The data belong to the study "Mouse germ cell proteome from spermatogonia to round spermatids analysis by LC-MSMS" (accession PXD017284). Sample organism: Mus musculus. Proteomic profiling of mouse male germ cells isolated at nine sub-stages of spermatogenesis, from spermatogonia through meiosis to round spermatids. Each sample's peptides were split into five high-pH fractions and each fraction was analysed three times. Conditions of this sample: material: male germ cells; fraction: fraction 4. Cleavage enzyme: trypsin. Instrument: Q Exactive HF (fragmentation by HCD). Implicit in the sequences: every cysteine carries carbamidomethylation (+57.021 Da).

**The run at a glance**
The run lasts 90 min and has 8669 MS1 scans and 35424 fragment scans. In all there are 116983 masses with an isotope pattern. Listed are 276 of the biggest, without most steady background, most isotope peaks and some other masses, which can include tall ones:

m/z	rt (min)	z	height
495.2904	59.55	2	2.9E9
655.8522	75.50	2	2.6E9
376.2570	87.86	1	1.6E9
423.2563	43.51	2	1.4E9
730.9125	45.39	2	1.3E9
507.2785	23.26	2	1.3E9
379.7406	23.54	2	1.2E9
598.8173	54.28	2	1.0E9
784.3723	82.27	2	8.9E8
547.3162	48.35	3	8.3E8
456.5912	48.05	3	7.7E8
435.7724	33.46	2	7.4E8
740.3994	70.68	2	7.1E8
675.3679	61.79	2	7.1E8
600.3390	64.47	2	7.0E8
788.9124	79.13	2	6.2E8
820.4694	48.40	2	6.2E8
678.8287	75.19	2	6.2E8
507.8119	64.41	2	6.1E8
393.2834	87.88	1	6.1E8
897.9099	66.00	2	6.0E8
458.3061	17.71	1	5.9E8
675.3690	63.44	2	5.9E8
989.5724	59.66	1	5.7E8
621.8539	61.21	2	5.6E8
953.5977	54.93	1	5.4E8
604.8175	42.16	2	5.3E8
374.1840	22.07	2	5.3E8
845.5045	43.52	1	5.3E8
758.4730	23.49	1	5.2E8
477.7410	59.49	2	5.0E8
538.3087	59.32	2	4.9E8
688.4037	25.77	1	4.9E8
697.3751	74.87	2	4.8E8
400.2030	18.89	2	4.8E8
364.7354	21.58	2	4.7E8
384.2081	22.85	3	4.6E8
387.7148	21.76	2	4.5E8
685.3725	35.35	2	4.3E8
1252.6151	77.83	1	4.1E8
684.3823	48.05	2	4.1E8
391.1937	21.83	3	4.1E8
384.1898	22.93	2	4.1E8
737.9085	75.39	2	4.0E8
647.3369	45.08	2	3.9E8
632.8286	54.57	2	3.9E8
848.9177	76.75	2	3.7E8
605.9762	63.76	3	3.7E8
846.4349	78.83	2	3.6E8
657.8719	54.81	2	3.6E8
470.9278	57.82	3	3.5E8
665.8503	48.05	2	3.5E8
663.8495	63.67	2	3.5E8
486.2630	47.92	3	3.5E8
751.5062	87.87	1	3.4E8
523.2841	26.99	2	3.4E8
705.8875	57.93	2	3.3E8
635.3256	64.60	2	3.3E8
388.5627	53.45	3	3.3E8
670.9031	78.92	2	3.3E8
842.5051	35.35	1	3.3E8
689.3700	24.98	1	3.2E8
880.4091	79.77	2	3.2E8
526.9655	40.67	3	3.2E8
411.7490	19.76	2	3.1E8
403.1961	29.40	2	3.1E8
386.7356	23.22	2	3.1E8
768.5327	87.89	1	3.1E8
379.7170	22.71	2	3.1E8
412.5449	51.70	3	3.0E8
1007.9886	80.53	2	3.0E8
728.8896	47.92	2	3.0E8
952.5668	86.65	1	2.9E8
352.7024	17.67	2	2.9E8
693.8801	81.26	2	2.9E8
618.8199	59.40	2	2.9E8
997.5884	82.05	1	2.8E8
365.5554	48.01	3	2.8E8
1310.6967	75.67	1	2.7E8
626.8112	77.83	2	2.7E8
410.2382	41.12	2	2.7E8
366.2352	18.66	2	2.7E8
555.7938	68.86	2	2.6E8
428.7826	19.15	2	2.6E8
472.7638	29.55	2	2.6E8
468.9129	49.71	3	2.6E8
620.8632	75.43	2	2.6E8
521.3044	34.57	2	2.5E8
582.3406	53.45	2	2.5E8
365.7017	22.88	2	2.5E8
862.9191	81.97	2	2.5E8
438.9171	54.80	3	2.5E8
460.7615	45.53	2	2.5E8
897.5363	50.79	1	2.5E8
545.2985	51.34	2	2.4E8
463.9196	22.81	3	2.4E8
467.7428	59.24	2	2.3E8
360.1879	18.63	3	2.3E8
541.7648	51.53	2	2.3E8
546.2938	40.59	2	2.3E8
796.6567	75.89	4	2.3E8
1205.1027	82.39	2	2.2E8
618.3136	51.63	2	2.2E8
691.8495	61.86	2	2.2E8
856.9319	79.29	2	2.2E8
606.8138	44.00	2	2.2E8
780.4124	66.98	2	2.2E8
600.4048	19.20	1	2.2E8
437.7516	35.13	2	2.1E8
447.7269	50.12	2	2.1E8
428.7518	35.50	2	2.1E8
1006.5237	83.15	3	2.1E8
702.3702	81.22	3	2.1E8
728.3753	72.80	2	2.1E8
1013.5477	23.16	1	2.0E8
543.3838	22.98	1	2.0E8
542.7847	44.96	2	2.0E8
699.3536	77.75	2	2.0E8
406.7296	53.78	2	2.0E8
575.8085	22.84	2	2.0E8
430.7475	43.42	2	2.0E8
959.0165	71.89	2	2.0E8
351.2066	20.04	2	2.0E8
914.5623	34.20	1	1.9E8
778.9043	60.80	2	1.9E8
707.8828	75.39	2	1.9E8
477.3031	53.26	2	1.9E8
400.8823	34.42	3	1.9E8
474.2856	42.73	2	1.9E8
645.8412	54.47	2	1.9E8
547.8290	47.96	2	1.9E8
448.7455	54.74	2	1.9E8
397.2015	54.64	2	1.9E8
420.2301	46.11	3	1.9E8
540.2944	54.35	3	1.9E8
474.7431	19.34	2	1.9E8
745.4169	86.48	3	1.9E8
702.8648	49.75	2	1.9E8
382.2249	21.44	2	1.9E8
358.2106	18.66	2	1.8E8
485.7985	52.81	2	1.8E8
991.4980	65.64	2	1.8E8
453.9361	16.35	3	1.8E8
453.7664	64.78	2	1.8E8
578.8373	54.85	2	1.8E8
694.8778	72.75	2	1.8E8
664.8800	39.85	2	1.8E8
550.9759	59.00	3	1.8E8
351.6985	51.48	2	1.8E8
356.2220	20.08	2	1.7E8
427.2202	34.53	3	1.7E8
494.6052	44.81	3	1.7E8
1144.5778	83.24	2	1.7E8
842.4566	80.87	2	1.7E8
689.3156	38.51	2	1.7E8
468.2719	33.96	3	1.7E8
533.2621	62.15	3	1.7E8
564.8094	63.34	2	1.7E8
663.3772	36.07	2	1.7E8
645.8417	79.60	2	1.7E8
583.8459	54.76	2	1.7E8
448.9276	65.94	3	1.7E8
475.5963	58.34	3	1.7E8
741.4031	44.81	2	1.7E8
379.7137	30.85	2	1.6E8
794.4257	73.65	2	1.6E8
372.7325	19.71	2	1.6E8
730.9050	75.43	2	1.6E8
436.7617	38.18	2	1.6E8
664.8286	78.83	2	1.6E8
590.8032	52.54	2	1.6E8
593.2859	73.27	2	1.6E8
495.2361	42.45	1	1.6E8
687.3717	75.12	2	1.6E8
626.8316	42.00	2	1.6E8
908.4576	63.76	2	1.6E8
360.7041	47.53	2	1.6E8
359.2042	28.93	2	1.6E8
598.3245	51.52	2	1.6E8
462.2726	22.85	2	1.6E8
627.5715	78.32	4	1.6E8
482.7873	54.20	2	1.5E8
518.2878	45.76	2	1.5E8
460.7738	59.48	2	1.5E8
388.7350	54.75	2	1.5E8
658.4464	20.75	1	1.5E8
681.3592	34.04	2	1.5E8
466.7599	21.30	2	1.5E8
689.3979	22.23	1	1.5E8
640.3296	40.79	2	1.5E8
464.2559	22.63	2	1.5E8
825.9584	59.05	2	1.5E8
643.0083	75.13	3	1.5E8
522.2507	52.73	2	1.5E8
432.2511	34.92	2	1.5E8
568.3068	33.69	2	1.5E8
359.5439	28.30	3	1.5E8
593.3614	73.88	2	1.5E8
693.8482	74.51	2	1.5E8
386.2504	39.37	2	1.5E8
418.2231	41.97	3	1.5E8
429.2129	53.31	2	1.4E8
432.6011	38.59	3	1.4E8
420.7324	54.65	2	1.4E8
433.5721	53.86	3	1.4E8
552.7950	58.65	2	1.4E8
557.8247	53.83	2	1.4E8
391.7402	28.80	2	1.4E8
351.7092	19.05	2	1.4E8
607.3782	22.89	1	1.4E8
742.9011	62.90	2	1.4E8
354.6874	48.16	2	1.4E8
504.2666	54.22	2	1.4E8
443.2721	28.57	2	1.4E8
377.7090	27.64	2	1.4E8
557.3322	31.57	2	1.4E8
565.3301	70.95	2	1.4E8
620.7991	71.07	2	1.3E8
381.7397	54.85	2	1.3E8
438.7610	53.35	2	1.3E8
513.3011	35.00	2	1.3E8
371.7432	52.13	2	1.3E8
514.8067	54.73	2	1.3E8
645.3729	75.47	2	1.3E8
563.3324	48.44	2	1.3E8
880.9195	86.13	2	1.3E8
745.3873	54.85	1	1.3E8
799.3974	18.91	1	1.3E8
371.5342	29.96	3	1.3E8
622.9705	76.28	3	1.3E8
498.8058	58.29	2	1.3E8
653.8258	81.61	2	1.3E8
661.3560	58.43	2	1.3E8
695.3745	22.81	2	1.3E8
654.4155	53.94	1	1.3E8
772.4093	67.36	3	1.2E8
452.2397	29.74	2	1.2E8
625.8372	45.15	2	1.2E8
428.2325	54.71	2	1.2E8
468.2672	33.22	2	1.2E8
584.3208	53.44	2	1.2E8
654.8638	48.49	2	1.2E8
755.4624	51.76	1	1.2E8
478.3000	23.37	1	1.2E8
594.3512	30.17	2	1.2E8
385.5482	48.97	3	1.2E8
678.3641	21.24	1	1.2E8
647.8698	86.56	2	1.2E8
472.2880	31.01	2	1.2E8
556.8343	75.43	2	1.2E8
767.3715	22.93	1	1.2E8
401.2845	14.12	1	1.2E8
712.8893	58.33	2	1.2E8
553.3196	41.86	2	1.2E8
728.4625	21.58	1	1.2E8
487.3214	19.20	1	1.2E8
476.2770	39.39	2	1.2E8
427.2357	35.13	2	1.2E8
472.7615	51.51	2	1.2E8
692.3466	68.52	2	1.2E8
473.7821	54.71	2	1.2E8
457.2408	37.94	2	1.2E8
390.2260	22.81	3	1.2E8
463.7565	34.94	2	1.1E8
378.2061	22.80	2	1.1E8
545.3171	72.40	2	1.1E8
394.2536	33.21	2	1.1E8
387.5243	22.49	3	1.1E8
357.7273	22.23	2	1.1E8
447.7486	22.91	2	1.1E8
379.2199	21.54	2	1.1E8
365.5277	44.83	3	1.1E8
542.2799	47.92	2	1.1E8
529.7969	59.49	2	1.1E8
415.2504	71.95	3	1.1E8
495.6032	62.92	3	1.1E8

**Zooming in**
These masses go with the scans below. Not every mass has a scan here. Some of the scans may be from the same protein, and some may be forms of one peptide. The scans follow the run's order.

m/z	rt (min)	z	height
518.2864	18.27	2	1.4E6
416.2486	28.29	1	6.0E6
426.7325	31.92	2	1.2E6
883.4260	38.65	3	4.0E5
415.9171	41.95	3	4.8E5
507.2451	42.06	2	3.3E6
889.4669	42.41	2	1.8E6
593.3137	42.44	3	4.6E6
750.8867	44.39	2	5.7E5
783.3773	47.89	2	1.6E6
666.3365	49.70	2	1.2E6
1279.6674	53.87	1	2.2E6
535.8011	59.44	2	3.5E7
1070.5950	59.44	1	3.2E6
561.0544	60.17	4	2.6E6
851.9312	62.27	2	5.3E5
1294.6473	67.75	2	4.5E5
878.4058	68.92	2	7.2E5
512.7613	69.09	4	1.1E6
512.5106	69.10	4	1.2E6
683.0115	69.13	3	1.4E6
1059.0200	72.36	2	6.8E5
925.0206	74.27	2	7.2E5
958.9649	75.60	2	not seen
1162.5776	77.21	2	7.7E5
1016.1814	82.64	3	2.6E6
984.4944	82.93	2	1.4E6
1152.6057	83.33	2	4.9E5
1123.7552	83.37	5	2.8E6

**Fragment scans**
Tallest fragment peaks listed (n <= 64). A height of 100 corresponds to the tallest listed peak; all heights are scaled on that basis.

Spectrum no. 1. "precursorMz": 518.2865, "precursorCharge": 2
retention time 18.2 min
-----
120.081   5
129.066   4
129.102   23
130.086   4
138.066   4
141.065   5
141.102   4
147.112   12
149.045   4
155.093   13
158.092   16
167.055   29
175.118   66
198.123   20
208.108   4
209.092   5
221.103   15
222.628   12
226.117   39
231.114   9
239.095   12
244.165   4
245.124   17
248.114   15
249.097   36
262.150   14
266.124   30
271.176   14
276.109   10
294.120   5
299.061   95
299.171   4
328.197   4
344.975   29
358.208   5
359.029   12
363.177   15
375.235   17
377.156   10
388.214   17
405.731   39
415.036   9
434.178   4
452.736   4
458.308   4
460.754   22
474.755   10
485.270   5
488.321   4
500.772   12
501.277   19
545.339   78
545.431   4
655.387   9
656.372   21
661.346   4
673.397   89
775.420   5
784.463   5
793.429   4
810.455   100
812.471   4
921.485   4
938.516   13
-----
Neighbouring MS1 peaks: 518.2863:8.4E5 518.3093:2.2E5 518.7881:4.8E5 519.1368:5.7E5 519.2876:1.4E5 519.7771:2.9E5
Putative peptide: PQHQGILSR (99%)
From: Nuclear pore complex protein Nup153 (Nup153, E9Q3G8)
Peak assignments:
mz,ion
158.092,y1-17
175.118,y1
198.123,a2
208.108,b2-18
209.092,b2-17
226.117,b2
245.124,y2-17
262.150,y2
266.124,internal-QH
299.171,internal-QGI
328.197,y6-18^2+
358.208,y3-17
363.177,b3
375.235,y3
405.731,y7^2+
460.754,y8-18^2+
488.321,y4
545.339,y5
655.387,y6-18
656.372,y6-17
661.346,b6
673.397,y6
793.429,y7-17
810.455,y7
921.485,y8-17
938.516,y8

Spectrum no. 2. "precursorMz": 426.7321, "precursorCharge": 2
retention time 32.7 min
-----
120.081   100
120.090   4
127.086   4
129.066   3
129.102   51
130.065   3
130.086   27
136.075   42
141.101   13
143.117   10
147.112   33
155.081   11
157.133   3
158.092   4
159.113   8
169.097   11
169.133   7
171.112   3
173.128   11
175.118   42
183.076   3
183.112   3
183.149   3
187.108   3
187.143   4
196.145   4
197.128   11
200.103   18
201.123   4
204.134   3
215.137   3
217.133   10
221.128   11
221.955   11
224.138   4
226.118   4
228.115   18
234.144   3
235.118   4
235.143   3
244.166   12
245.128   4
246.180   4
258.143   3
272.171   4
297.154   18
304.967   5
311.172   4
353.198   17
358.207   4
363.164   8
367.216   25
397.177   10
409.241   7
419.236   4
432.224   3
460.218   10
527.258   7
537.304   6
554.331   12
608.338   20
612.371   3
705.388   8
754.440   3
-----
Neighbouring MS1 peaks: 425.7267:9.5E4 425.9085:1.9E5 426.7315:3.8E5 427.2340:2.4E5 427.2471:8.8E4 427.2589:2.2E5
Putative peptide: FPAQYVK (99%)
From: Superkiller complex protein 2 (Skic2, Q6NZR5)
Peak assignments:
mz,ion
120.081,immonium F
129.102,y1-18
130.086,y1-17
136.075,immonium Y
147.112,y1
217.133,a2
245.128,b2
246.180,y2
297.154,internal-PAQ
353.198,y6^2+
363.164,internal-AQY
409.241,y3
460.218,internal-PAQY
537.304,y4
608.338,y5
705.388,y6

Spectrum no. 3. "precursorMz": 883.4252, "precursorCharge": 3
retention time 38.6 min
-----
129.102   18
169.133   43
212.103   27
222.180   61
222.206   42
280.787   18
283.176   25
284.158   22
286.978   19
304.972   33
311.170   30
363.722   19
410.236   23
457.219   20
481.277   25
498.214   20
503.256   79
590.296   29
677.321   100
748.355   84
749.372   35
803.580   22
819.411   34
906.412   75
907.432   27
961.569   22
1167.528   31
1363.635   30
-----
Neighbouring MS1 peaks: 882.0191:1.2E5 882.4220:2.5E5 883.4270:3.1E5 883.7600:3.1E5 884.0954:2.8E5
Putative peptide: GGPVVATAASTAGGTSPVSSSSAASSPSSGR (90%)
From: Krueppel-like factor 16 (Klf16, P58334)
Peak assignments:
mz,ion
212.103,b3
283.176,a4
284.158,internal-SPV
311.170,b4
410.236,b5
481.277,b6
503.256,y5
590.296,y6
677.321,y7
748.355,y8
819.411,y9
906.412,y10
1167.528,y13
1363.635,y15

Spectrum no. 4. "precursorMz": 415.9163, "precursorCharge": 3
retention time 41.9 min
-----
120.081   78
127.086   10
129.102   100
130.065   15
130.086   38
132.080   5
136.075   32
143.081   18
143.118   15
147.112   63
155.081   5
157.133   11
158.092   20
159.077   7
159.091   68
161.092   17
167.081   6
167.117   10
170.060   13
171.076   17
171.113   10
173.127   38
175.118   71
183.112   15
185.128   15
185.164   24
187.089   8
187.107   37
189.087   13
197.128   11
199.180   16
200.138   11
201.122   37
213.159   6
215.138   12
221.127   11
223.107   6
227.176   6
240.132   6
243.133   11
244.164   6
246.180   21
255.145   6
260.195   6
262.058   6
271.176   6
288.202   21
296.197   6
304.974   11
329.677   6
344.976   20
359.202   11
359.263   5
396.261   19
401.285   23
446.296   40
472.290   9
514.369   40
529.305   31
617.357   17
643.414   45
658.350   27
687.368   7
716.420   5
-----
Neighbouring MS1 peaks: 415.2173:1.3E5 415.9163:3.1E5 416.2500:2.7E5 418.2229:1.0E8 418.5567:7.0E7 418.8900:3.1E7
Putative peptide: KALTTGDISLVK (99%)
From: Ankyrin repeat, SAM and basic leucine zipper domain-containing protein 1 (Asz1, Q8VD46)
Peak assignments:
mz,ion
129.102,y1-18
130.086,y1-17
147.112,y1
183.112,b2-17
200.138,b2
215.138,y4-17^2+
246.180,y2
296.197,b3-17
359.263,y3
396.261,b4-18
446.296,y4
687.368,b7

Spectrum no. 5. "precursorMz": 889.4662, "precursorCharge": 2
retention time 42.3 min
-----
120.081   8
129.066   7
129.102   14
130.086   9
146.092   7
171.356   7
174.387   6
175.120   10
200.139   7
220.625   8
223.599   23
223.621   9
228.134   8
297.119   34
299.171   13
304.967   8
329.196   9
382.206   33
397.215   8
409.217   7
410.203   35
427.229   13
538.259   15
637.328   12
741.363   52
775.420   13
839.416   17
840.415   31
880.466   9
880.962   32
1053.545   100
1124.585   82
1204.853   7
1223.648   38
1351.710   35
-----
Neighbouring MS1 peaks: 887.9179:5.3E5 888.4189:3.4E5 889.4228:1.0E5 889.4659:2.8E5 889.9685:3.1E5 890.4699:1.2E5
Putative peptide: QQGLQVAPSKPGPWRE (90%)
From: ATP-dependent DNA helicase DDX31 (Ddx31, Q6NZQ2)
Peak assignments:
mz,ion
200.139,internal-QV-28
228.134,internal-QV
297.119,b3-17
299.171,internal-QGL
409.217,b4-18
410.203,b4-17
427.229,b4
538.259,b5-17
637.328,b6-17
741.363,y6
880.466,precursor-18^2+
880.962,precursor-17^2+
1053.545,y9
1124.585,y10
1223.648,y11
1351.710,y12

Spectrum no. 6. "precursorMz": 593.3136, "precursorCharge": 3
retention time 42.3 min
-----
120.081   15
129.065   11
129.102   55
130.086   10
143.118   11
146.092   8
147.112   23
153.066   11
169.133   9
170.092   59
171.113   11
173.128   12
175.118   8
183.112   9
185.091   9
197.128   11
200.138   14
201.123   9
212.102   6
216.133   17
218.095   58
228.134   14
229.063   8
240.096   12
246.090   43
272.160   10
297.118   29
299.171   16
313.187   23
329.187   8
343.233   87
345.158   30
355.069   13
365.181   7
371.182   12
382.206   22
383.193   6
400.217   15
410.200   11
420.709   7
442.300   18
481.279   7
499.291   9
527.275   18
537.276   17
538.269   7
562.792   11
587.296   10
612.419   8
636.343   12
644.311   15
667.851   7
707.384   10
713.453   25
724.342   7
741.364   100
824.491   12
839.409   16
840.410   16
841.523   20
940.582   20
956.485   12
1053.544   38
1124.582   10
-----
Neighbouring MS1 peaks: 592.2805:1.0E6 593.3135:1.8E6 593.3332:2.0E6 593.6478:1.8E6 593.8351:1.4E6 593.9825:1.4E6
The same neutral mass as scan 5, in a different charge state and at about the same time. The peaks in common include scan 5's y6, y9 and y10.
Putative peptide: QQGLQVAPSKPGPWRE (90%)
From: ATP-dependent DNA helicase DDX31 (Ddx31, Q6NZQ2)
Peak assignments:
mz,ion
240.096,b2-17
297.118,b3-17
299.171,internal-QGL
313.187,internal-PSK
371.182,y6^2+
410.200,b4-17
527.275,y9^2+
537.276,b5-18
538.269,b5-17
562.792,y10^2+
587.296,y4
636.343,b6-18
644.311,y5
667.851,y12-17^2+
707.384,b7-18
724.342,y6-17
741.364,y6
956.485,y8
1053.544,y9
1124.582,y10
Further peaks fit a co-eluting peptide: NMVQTAVVPVK (2+, m/z 593.33): y1 147.112, b2 246.090, y3 343.233, b3 345.158, y4 442.300, y7 713.453, y9 940.582

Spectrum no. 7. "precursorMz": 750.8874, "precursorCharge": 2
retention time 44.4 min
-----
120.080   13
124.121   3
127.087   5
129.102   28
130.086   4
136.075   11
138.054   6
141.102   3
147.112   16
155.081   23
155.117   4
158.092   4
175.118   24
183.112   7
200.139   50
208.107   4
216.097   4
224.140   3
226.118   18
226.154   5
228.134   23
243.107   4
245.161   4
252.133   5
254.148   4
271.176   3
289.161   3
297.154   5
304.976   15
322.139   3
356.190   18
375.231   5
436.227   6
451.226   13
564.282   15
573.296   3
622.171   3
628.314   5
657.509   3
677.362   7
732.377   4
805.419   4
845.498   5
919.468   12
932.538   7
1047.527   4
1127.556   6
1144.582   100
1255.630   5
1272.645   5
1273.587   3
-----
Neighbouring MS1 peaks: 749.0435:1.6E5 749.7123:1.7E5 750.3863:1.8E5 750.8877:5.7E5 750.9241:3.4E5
Putative peptide: NLQPQNQLQFNR as its M+1 isotope (99%)
From: Uncharacterized protein (Q8C913)
Peak assignments:
mz,ion
120.080,immonium F
158.092,y1-17
175.118,y1
200.139,a2
226.118,internal-QP
228.134,b2
243.107,internal-QN
289.161,y2
356.190,b3
436.227,y3
564.282,y4
628.314,y10-17^2+
677.362,y5
805.419,y6
919.468,y7
1047.527,y8
1127.556,y9-17
1144.582,y9
1255.630,y10-17
1272.645,y10

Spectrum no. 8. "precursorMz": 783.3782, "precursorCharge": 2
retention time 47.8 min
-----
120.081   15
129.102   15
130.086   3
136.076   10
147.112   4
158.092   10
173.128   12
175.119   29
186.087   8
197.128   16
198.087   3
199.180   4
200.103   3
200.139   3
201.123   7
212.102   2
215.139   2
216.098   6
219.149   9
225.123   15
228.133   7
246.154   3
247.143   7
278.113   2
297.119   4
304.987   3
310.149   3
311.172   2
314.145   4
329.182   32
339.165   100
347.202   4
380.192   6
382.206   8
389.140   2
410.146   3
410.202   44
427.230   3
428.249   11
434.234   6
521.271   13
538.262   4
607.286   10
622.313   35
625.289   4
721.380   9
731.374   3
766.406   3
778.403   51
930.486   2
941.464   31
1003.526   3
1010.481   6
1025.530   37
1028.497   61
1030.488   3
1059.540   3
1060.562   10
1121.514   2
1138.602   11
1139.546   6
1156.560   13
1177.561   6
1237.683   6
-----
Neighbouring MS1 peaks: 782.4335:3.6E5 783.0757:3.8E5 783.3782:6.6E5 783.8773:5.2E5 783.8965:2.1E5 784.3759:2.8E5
Putative peptide: [-17.0265]-QLNAQSYGVTSSTAR (99%)
From: Nuclear pore complex protein Nup153 (Nup153, E9Q3G8)
Peak assignments:
mz,ion
136.076,immonium Y
158.092,y1-17
175.119,y1
186.087,internal-NA
197.128,a2
198.087,internal-QS-18
200.103,internal-AQ
200.139,internal-LN-28
216.098,internal-QS
225.123,b2
228.133,internal-LN
246.154,y2
311.172,a3
314.145,internal-NAQ
339.165,b3
347.202,y3
382.206,a4
410.202,b4
427.230,internal-LNAQ
434.234,y4
521.271,y5
538.262,b5
607.286,b6-18
622.313,y6
625.289,b6
721.380,y7
778.403,y8
941.464,y9
1010.481,y10-18
1028.497,y10
1156.560,y11
Further peaks fit a co-eluting peptide: SIQVLPSHELVSTR (2+, m/z 783.43): b2 201.123, b3 329.182, b4 428.249, y9 1025.530, y11 1237.683

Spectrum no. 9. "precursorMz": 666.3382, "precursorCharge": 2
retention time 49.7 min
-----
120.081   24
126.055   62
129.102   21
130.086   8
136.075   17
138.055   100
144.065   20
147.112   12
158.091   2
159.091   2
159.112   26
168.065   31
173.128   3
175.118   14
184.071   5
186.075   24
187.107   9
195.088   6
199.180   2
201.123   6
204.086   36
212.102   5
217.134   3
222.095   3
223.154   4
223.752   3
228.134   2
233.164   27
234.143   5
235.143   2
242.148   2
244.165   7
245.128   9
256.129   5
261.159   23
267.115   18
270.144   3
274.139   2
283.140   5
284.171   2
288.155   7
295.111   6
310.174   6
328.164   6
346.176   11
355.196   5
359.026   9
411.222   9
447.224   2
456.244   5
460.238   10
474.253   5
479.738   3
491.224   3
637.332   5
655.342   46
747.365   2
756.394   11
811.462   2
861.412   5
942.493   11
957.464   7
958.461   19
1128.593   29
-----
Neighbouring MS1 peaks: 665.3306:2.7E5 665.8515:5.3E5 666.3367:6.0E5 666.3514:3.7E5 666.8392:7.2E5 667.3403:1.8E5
Putative peptide: SVSVTPFTYK with O-linked sugar of composition HexNAc1 (+203.079 Da); the site is not settled (90%)
From: Nuclear pore complex protein Nup153 (Nup153, E9Q3G8)
Peak assignments:
mz,ion
120.081,immonium F
129.102,y1-18
130.086,y1-17
136.075,immonium Y
138.055,HexNAc fragment oxonium
144.065,HexNAc fragment oxonium
147.112,y1
159.112,a2
168.065,HexNAc-2H2O oxonium
173.128,internal-VT-28
186.075,HexNAc-H2O oxonium
187.107,b2
201.123,internal-VT
204.086,HexNAc oxonium
217.134,internal-PF-28
245.128,internal-PF
256.129,b3-18
270.144,internal-SVT-18
274.139,b3
288.155,internal-SVT
310.174,y2
328.164,internal-TPF-18
346.176,internal-TPF
355.196,b4-18
411.222,y3
447.224,internal-TPFT
456.244,b5-18
474.253,b5
637.332,y5-18
655.342,y5
756.394,y6
942.493,y8
1128.593,Y0

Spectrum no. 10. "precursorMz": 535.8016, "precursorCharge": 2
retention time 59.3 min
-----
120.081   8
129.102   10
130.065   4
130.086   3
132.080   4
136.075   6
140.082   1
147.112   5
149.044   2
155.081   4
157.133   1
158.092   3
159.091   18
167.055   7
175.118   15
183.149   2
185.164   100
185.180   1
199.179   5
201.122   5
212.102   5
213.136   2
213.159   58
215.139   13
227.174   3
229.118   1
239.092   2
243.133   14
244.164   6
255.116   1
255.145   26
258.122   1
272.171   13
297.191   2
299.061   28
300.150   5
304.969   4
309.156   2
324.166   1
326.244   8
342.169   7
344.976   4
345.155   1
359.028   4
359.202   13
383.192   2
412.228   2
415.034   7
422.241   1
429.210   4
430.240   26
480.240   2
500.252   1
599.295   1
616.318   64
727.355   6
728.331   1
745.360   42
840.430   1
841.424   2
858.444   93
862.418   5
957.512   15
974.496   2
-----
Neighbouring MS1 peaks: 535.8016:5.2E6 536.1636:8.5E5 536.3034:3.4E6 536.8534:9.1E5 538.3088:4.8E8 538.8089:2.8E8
Putative peptide: IVLEWASPR (99%)
From: Ankyrin repeat, SAM and basic leucine zipper domain-containing protein 1 (Asz1, Q8VD46)
Peak assignments:
mz,ion
158.092,y1-17
159.091,immonium W
175.118,y1
185.164,a2
213.159,b2
215.139,internal-LE-28
243.133,internal-LE
255.145,y2-17
258.122,internal-WA
272.171,y2
300.150,y5-17^2+
326.244,b3
345.155,internal-WAS
359.202,y3
412.228,y4-18
429.210,internal-LEW
430.240,y4
500.252,internal-LEWA
599.295,y5-17
616.318,y5
727.355,y6-18
728.331,y6-17
745.360,y6
840.430,y7-18
841.424,y7-17
858.444,y7
957.512,y8

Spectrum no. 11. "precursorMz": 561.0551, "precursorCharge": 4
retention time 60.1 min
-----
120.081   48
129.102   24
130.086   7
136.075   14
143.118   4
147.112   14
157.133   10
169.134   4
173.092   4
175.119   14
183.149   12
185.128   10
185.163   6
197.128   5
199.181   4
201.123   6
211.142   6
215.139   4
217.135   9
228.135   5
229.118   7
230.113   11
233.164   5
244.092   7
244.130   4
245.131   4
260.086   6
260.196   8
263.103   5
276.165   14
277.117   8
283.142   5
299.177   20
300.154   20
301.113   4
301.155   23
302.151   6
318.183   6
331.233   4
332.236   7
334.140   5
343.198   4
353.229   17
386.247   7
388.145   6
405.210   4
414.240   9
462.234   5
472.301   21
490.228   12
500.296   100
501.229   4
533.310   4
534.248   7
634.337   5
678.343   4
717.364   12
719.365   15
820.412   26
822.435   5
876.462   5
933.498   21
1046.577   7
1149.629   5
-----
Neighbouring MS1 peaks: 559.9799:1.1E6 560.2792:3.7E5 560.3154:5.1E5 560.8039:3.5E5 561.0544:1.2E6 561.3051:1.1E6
Putative peptide: RPVFPPLSGDQLLTGKEETR as its M+1 isotope (99%)
From: RNA-binding protein PNO1 (Pno1, Q9CPS7)
Peak assignments:
mz,ion
120.081,immonium F
169.134,internal-PV-28
175.119,y1
183.149,internal-PL-28
197.128,internal-PV
201.123,internal-LS
211.142,internal-PL
215.139,internal-LT
244.092,internal-DQ
260.086,internal-SGD
276.165,y2
299.177,b5^2+
301.113,internal-GDQ
353.229,b3
388.145,internal-SGDQ
405.210,y3
472.301,a4
500.296,b4
534.248,y4
717.364,y13^2+
719.365,y6
820.412,y7
822.435,y15^2+
933.498,y8
1046.577,y9

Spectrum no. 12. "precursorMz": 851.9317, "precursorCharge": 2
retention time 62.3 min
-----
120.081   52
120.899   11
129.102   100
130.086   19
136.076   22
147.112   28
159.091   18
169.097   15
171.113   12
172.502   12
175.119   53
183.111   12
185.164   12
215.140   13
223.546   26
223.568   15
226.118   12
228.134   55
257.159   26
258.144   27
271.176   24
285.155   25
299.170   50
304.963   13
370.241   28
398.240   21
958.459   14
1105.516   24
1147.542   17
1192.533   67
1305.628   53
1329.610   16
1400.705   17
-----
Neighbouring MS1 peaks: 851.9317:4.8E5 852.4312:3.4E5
Putative peptide: no peptide assigned

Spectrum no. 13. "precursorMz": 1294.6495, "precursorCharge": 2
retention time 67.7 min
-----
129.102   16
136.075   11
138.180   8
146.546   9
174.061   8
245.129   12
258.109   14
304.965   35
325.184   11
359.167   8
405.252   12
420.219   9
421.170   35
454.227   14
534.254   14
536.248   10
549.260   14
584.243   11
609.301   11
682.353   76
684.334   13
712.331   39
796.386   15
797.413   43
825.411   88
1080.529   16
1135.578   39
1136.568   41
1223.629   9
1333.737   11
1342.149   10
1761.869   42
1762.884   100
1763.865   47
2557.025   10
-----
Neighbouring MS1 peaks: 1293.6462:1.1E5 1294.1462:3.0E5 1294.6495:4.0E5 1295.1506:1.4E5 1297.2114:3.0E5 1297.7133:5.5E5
Putative peptide: KYQEYIPVQSGASPELNPFYQK as its M+2 isotope (90%)
From: ATP-dependent RNA helicase DHX29 (Dhx29, Q6PGC1)
Peak assignments:
mz,ion
129.102,y1-18
136.075,immonium Y
325.184,internal-PVQ
359.167,internal-NPF
420.219,b3
421.170,internal-YQE
454.227,internal-PELN
534.254,internal-QEYI
536.248,internal-PFYQ
549.260,b4
682.353,y5
684.334,a5
712.331,b5
796.386,y6
797.413,a6
825.411,b6
1135.578,y9
1761.869,y16
1762.884,y16 M+1

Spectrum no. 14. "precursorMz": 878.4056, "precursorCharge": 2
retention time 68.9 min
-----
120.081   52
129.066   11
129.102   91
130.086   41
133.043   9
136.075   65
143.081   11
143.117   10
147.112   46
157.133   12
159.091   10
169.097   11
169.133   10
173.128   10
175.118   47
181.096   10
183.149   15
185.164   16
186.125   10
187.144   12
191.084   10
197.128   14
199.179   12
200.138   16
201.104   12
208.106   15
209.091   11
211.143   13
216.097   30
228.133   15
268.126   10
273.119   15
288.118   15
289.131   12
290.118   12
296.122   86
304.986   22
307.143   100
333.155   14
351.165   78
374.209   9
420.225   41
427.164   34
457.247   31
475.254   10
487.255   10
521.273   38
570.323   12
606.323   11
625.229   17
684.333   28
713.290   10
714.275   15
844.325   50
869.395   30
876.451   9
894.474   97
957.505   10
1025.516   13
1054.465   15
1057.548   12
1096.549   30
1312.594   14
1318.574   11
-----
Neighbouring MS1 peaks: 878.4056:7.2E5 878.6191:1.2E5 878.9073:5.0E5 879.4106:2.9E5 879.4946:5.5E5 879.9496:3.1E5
Putative peptide: QPSMSEAMPLYTLCK (99%)
From: RNA polymerase II subunit A C-terminal domain phosphatase (Ctdp1, Q7TSG2)
Peak assignments:
mz,ion
129.102,y1-18
130.086,y1-17
133.043,immonium C(cam)
136.075,immonium Y
147.112,y1
183.149,internal-PL-28
208.106,b2-18
209.091,b2-17
211.143,internal-PL
288.118,internal-SEA
289.131,y2-18
290.118,y2-17
296.122,b3-17
307.143,y2
374.209,internal-PLY
420.225,y3
427.164,b4-17
475.254,internal-PLYT
521.273,y4
684.333,y5
713.290,b7-18
714.275,b7-17
844.325,b8-18
869.395,precursor-18^2+
894.474,y7
1025.516,y8
1054.465,b10-18
1096.549,y9
1318.574,b12-18

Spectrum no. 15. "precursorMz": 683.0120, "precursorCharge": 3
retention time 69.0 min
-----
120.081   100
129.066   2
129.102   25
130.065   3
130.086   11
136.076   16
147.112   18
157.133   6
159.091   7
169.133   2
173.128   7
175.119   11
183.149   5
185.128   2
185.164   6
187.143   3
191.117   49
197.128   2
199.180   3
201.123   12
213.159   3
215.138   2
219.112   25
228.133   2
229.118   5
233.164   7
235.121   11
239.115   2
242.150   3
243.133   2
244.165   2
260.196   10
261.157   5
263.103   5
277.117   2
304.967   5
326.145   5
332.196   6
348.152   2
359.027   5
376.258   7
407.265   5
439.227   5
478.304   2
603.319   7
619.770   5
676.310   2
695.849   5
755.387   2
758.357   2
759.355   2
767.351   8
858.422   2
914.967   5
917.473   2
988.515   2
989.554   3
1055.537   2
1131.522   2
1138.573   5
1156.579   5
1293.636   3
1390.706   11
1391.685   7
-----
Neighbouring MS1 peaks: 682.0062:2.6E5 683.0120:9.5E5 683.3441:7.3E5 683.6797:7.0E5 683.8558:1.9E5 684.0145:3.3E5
Putative peptide: AFLSTHPHTETAFEAFLK (99%)
From: EKC/KEOPS complex subunit Tp53rkb (Tp53rkb, Q99PW4)
Peak assignments:
mz,ion
120.081,immonium F
129.102,y1-18
130.086,y1-17
147.112,y1
173.128,internal-LS-28
191.117,a2
201.123,internal-LS
219.112,b2
233.164,internal-FL-28
235.121,internal-HP
239.115,internal-TH
260.196,y2
261.157,internal-FL
277.117,internal-FE
326.145,internal-STH
332.196,b3
348.152,internal-AFE
407.265,y3
439.227,internal-LSTH
478.304,y4
695.849,y12^2+
755.387,y13-18^2+
858.422,y15^2+
914.967,y16^2+
988.515,y17^2+
1055.537,y9
1138.573,y10-18
1156.579,y10
1293.636,b12
1390.706,y12

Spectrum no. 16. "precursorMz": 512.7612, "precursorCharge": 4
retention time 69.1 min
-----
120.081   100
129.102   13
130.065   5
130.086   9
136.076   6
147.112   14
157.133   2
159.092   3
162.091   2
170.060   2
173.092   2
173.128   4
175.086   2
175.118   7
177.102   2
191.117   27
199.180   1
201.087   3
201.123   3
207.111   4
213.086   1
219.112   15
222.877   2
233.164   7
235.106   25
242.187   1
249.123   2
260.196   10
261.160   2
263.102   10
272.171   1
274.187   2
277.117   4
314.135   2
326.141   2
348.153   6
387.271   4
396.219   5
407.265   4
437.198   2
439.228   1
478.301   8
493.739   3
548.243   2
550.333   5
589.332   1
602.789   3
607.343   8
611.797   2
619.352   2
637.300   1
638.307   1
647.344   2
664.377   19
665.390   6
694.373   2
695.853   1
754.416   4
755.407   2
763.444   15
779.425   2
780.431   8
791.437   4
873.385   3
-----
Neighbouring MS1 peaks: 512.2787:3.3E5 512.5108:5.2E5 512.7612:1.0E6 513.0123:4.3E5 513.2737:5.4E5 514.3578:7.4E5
Putative peptide: AFLSTHPHTETAFEAFLK as its M+1 isotope (99%)
From: EKC/KEOPS complex subunit Tp53rkb (Tp53rkb, Q99PW4)
Peak assignments:
mz,ion
120.081,immonium F
129.102,y1-18
130.086,y1-17
147.112,y1
173.092,internal-TA
173.128,internal-LS-28
191.117,a2
201.087,internal-EA
201.123,internal-LS
219.112,b2
233.164,internal-FL-28
242.187,y2-18
249.123,internal-FE-28
260.196,y2
261.160,internal-FL
277.117,internal-FE
348.153,internal-AFE
407.265,y3
439.228,internal-LSTH
478.301,y4
589.332,y5-18
602.789,b11-18^2+
607.343,y5
611.797,b11^2+
638.307,b12-18^2+
695.853,y12^2+
754.416,y6

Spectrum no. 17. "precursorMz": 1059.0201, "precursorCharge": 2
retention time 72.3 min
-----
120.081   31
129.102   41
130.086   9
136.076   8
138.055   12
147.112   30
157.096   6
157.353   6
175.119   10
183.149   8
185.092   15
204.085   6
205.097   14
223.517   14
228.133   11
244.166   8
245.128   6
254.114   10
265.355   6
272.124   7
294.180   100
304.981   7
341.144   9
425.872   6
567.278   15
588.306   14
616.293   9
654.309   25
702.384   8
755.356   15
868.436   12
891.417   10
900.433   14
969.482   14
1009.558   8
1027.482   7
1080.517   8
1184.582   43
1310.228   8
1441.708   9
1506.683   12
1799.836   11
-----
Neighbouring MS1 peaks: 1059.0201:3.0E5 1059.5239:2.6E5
Putative peptide: FGIPSSSSGLSQTLTSTGN[+0.9840]FK (99%)
From: Nuclear pore complex protein Nup153 (Nup153, E9Q3G8)
Peak assignments:
mz,ion
120.081,immonium F
129.102,y1-18
130.086,y1-17
147.112,y1
157.096,internal-PS-28
185.092,internal-PS
205.097,b2
254.114,internal-PSS-18
272.124,internal-PSS
294.180,y2
567.278,y5
654.309,y6
755.356,y7
868.436,y8
891.417,y18-18^2+
900.433,y18^2+
969.482,y9
1080.517,y10-17
1184.582,y11
1441.708,y14
1799.836,y18

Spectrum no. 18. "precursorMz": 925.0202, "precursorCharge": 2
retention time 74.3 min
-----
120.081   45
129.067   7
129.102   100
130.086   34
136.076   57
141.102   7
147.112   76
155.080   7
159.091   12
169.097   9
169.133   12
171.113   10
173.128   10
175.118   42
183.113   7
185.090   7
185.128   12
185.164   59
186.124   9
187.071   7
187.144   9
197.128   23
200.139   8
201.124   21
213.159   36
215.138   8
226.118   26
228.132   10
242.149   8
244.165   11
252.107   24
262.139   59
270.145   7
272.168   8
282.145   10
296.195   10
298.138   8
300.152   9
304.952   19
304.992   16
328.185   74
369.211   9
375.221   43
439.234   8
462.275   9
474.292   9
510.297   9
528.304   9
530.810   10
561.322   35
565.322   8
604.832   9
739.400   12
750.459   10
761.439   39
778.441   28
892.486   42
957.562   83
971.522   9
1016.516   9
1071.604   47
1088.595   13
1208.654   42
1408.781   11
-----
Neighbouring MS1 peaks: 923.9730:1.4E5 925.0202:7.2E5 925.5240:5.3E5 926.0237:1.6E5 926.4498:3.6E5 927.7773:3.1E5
Putative peptide: LVDISLHNPVSISVLDK (99%)
From: ATP-dependent DNA helicase DDX31 (Ddx31, Q6NZQ2)
Peak assignments:
mz,ion
129.102,y1-18
130.086,y1-17
147.112,y1
169.133,internal-PV-28
173.128,internal-IS-28
183.113,internal-IS-18
185.164,a2
197.128,internal-PV
201.124,internal-IS
213.159,b2
252.107,internal-HN
262.139,y2
328.185,b3
375.221,y3
474.292,y4
510.297,b5-18
528.304,b5
561.322,y5
604.832,y11^2+
761.439,y7
778.441,b7
892.486,b8
957.562,y9
971.522,b9-18
1071.604,y10
1088.595,b10
1208.654,y11
1408.781,y13

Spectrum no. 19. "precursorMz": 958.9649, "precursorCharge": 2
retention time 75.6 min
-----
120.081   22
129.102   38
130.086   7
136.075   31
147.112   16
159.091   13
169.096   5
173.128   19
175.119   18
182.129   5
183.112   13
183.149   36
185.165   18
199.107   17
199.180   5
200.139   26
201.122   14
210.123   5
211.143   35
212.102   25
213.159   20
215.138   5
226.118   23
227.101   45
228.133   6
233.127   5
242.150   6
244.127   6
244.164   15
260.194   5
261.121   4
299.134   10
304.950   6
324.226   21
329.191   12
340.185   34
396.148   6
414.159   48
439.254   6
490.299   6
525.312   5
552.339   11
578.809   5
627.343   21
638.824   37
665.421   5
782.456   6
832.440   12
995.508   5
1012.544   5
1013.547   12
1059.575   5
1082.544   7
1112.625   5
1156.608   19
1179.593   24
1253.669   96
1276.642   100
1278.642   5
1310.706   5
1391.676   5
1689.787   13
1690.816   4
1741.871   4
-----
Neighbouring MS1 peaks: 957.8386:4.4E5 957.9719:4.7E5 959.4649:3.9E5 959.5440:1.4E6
Putative peptide: QVPNSDPPSYGFLWGPR (99%)
From: a variant or close relative of MAGE family member A6 (Magea6, O89010)
Peak assignments:
mz,ion
120.081,immonium F
136.075,immonium Y
159.091,immonium W
175.119,y1
200.139,a2
210.123,b2-18
228.133,b2
299.134,internal-PNS
329.191,y3
414.159,internal-PNSD
638.824,y11^2+
832.440,y7
995.508,y8
1082.544,y9
1179.593,y10
1276.642,y11
1391.676,y12
1689.787,y15
Further peaks fit a co-eluting peptide: IVEPLLPPPATQISDLSK (2+, m/z 959.54): y1 147.112, b2 213.159, b4 439.254, b5 552.339, b6 665.421, y12 1253.669

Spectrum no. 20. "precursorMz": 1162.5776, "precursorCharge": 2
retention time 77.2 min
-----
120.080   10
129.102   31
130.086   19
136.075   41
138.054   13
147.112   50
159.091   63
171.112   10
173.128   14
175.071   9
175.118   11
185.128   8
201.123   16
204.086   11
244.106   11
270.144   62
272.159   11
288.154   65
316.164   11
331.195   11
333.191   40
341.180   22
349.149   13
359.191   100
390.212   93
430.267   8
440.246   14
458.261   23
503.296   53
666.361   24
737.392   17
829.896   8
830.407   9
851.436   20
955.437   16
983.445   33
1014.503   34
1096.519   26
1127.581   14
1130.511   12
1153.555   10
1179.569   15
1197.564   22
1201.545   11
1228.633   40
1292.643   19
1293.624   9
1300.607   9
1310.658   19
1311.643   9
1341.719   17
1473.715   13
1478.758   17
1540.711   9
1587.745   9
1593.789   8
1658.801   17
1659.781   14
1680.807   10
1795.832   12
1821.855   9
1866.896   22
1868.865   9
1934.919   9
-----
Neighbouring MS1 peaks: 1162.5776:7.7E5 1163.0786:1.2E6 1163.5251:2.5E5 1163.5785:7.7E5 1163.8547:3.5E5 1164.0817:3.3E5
Putative peptide: SSLAVADSDHLTIYNAYLGWK (99%)
From: ATP-dependent RNA helicase DHX29 (Dhx29, Q6PGC1)
Peak assignments:
mz,ion
129.102,y1-18
130.086,y1-17
136.075,immonium Y
147.112,y1
159.091,immonium W
171.112,internal-AV
173.128,internal-SL-28
175.071,b2
185.128,internal-LA
201.123,internal-SL
244.106,internal-GW
270.144,b3-18
272.159,internal-SLA
288.154,b3
316.164,y2-17
331.195,a4
333.191,y2
341.180,b4-18
349.149,internal-YNA
359.191,b4
390.212,y3
430.267,a5
440.246,b5-18
458.261,b5
503.296,y4
666.361,y5
737.392,y6
829.896,b16^2+
851.436,y7
955.437,a10
983.445,b10
1014.503,y8
1096.519,b11
1127.581,y9
1153.555,precursor-18^2+
1179.569,b12-18
1197.564,b12
1228.633,y10
1292.643,b13-18
1310.658,b13
1341.719,y11
1473.715,b14
1478.758,y12
1587.745,b15
1593.789,y13
1658.801,b16
1680.807,y14
1795.832,y15
1821.855,b17
1866.896,y16
1934.919,b18

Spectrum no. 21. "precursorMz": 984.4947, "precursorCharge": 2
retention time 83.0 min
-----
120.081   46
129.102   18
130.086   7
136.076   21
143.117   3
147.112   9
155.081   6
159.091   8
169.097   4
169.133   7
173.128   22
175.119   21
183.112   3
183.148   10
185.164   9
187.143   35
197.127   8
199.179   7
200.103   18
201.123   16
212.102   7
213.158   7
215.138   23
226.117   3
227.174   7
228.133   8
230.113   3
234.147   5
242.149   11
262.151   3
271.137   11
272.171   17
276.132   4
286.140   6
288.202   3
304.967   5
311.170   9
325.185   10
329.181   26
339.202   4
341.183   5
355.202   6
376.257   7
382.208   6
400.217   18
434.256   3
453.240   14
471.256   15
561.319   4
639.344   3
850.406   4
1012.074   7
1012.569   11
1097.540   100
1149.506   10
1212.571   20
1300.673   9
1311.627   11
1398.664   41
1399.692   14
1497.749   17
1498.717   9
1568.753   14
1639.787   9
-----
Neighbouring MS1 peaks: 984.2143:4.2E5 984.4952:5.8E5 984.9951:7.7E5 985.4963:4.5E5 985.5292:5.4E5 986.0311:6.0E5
Putative peptide: SIQAAVSVDPFYEMLAAR (99%)
From: Cytohesin-2 (Cyth2, P63034)
Peak assignments:
mz,ion
120.081,immonium F
136.076,immonium Y
173.128,a2
175.119,y1
183.112,b2-18
200.103,internal-QA
201.123,b2
242.149,internal-IQ
271.137,internal-QAA
311.170,b3-18
329.181,b3
382.208,b4-18
400.217,b4
453.240,b5-18
471.256,b5
561.319,y5
639.344,b7-18
1097.540,y9
1212.571,y10
1311.627,y11
1398.664,y12
1497.749,y13
1568.753,y14
1639.787,y15

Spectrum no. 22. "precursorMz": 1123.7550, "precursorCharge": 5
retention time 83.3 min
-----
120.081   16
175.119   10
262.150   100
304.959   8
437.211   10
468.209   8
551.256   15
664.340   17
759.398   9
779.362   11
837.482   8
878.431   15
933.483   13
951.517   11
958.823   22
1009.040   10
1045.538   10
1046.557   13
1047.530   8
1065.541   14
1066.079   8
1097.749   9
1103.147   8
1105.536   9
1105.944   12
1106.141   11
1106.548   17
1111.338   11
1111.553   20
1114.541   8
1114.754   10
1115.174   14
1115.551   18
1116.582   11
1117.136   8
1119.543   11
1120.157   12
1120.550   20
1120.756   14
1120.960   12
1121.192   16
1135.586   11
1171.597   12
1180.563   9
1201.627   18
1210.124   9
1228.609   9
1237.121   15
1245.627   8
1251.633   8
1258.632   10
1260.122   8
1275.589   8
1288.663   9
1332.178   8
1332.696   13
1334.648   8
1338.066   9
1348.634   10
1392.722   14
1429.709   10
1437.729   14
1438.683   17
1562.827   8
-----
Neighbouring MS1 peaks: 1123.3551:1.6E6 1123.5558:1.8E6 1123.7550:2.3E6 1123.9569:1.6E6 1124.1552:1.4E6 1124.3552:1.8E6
Putative peptide: unidentified

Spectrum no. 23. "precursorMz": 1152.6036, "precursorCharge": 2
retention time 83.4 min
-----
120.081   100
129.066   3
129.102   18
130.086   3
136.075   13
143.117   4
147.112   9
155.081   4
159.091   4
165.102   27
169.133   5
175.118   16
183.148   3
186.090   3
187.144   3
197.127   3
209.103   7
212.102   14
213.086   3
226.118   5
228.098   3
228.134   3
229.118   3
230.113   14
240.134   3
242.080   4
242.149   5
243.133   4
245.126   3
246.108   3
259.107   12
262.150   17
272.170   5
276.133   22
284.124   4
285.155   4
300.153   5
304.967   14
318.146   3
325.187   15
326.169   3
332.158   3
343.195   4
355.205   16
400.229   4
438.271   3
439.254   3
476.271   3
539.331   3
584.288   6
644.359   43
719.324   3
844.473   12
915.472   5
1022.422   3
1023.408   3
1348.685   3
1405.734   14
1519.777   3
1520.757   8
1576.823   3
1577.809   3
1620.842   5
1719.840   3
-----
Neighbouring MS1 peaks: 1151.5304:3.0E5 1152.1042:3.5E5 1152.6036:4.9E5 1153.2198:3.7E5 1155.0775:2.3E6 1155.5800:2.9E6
Putative peptide: QTIIDGVDINNYLSLPADLTK as its M+1 isotope (90%)
From: Rap guanine nucleotide exchange factor (GEF) 6 (Rapgef6, Q5NCJ1)
Peak assignments:
mz,ion
129.102,y1-18
130.086,y1-17
136.075,immonium Y
147.112,y1
212.102,b2-18
213.086,b2-17
230.113,b2
284.124,internal-PAD
300.153,internal-ADL
325.187,b3-18
326.169,b3-17
343.195,b3
438.271,b4-18
439.254,b4-17
476.271,y4
644.359,y6
844.473,y8
915.472,y17-18^2+
1576.823,y14

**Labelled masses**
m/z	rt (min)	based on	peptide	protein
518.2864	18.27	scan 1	PQHQGILSR	Nup153
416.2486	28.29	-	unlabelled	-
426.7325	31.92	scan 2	FPAQYVK	Skic2
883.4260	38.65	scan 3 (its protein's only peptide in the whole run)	GGPVVATAASTAGGTSPVSSSSAASSPSSGR	Klf16 (rests on one peptide)
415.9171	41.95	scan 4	KALTTGDISLVK	Asz1
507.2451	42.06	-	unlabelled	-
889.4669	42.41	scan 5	QQGLQVAPSKPGPWRE	Ddx31
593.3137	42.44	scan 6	QQGLQVAPSKPGPWRE	Ddx31
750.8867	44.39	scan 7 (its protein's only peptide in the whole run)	NLQPQNQLQFNR as its M+1 isotope	Uncharacterized protein (Q8C913) (rests on one peptide)
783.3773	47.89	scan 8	[-17.0265]-QLNAQSYGVTSSTAR	Nup153
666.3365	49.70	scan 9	SVSVTPFTYK with O-linked sugar of composition HexNAc1 (+203.079 Da) (unlocalised)	Nup153
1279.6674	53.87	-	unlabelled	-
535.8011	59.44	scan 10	IVLEWASPR	Asz1
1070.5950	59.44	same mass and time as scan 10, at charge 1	IVLEWASPR	Asz1
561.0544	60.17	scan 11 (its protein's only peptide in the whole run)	RPVFPPLSGDQLLTGKEETR as its M+1 isotope	Pno1 (rests on one peptide)
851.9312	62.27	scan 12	unlabelled	-
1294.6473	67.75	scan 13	KYQEYIPVQSGASPELNPFYQK as its M+2 isotope	Dhx29
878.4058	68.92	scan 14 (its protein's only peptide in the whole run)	QPSMSEAMPLYTLCK	Ctdp1 (rests on one peptide)
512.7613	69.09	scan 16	AFLSTHPHTETAFEAFLK as its M+1 isotope	Tp53rkb
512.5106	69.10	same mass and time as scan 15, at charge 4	AFLSTHPHTETAFEAFLK	Tp53rkb
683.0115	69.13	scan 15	AFLSTHPHTETAFEAFLK	Tp53rkb
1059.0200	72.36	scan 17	FGIPSSSSGLSQTLTSTGN[+0.9840]FK	Nup153
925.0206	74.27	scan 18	LVDISLHNPVSISVLDK	Ddx31
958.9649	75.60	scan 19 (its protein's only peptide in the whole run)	QVPNSDPPSYGFLWGPR	a variant or close relative of Magea6 (rests on one peptide)
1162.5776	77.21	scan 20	SSLAVADSDHLTIYNAYLGWK	Dhx29
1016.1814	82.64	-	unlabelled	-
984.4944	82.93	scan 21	SIQAAVSVDPFYEMLAAR	Cyth2
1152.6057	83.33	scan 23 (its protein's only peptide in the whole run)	QTIIDGVDINNYLSLPADLTK as its M+1 isotope	Rapgef6 (rests on one peptide)
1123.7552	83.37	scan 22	unlabelled	-

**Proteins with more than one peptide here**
- Scans 1, 8, 9 and 17: 4 peptides of Nuclear pore complex protein Nup153 (Nup153, E9Q3G8). These scans cover residues 35-43, 296-310, 894-914 and 1046-1055 of its 1462 residues.
- Scans 4 and 10: 2 peptides of Ankyrin repeat, SAM and basic leucine zipper domain-containing protein 1 (Asz1, Q8VD46). These scans cover residues 52-63 and 388-396 of its 475 residues.
- Scans 5, 6 and 18: 2 peptides of ATP-dependent DNA helicase DDX31 (Ddx31, Q6NZQ2). These scans cover residues 305-321 and 672-687 of its 687 residues.
- Scans 13 and 20: 2 peptides of ATP-dependent RNA helicase DHX29 (Dhx29, Q6PGC1). These scans cover residues 806-827 and 1125-1145 of its 1365 residues.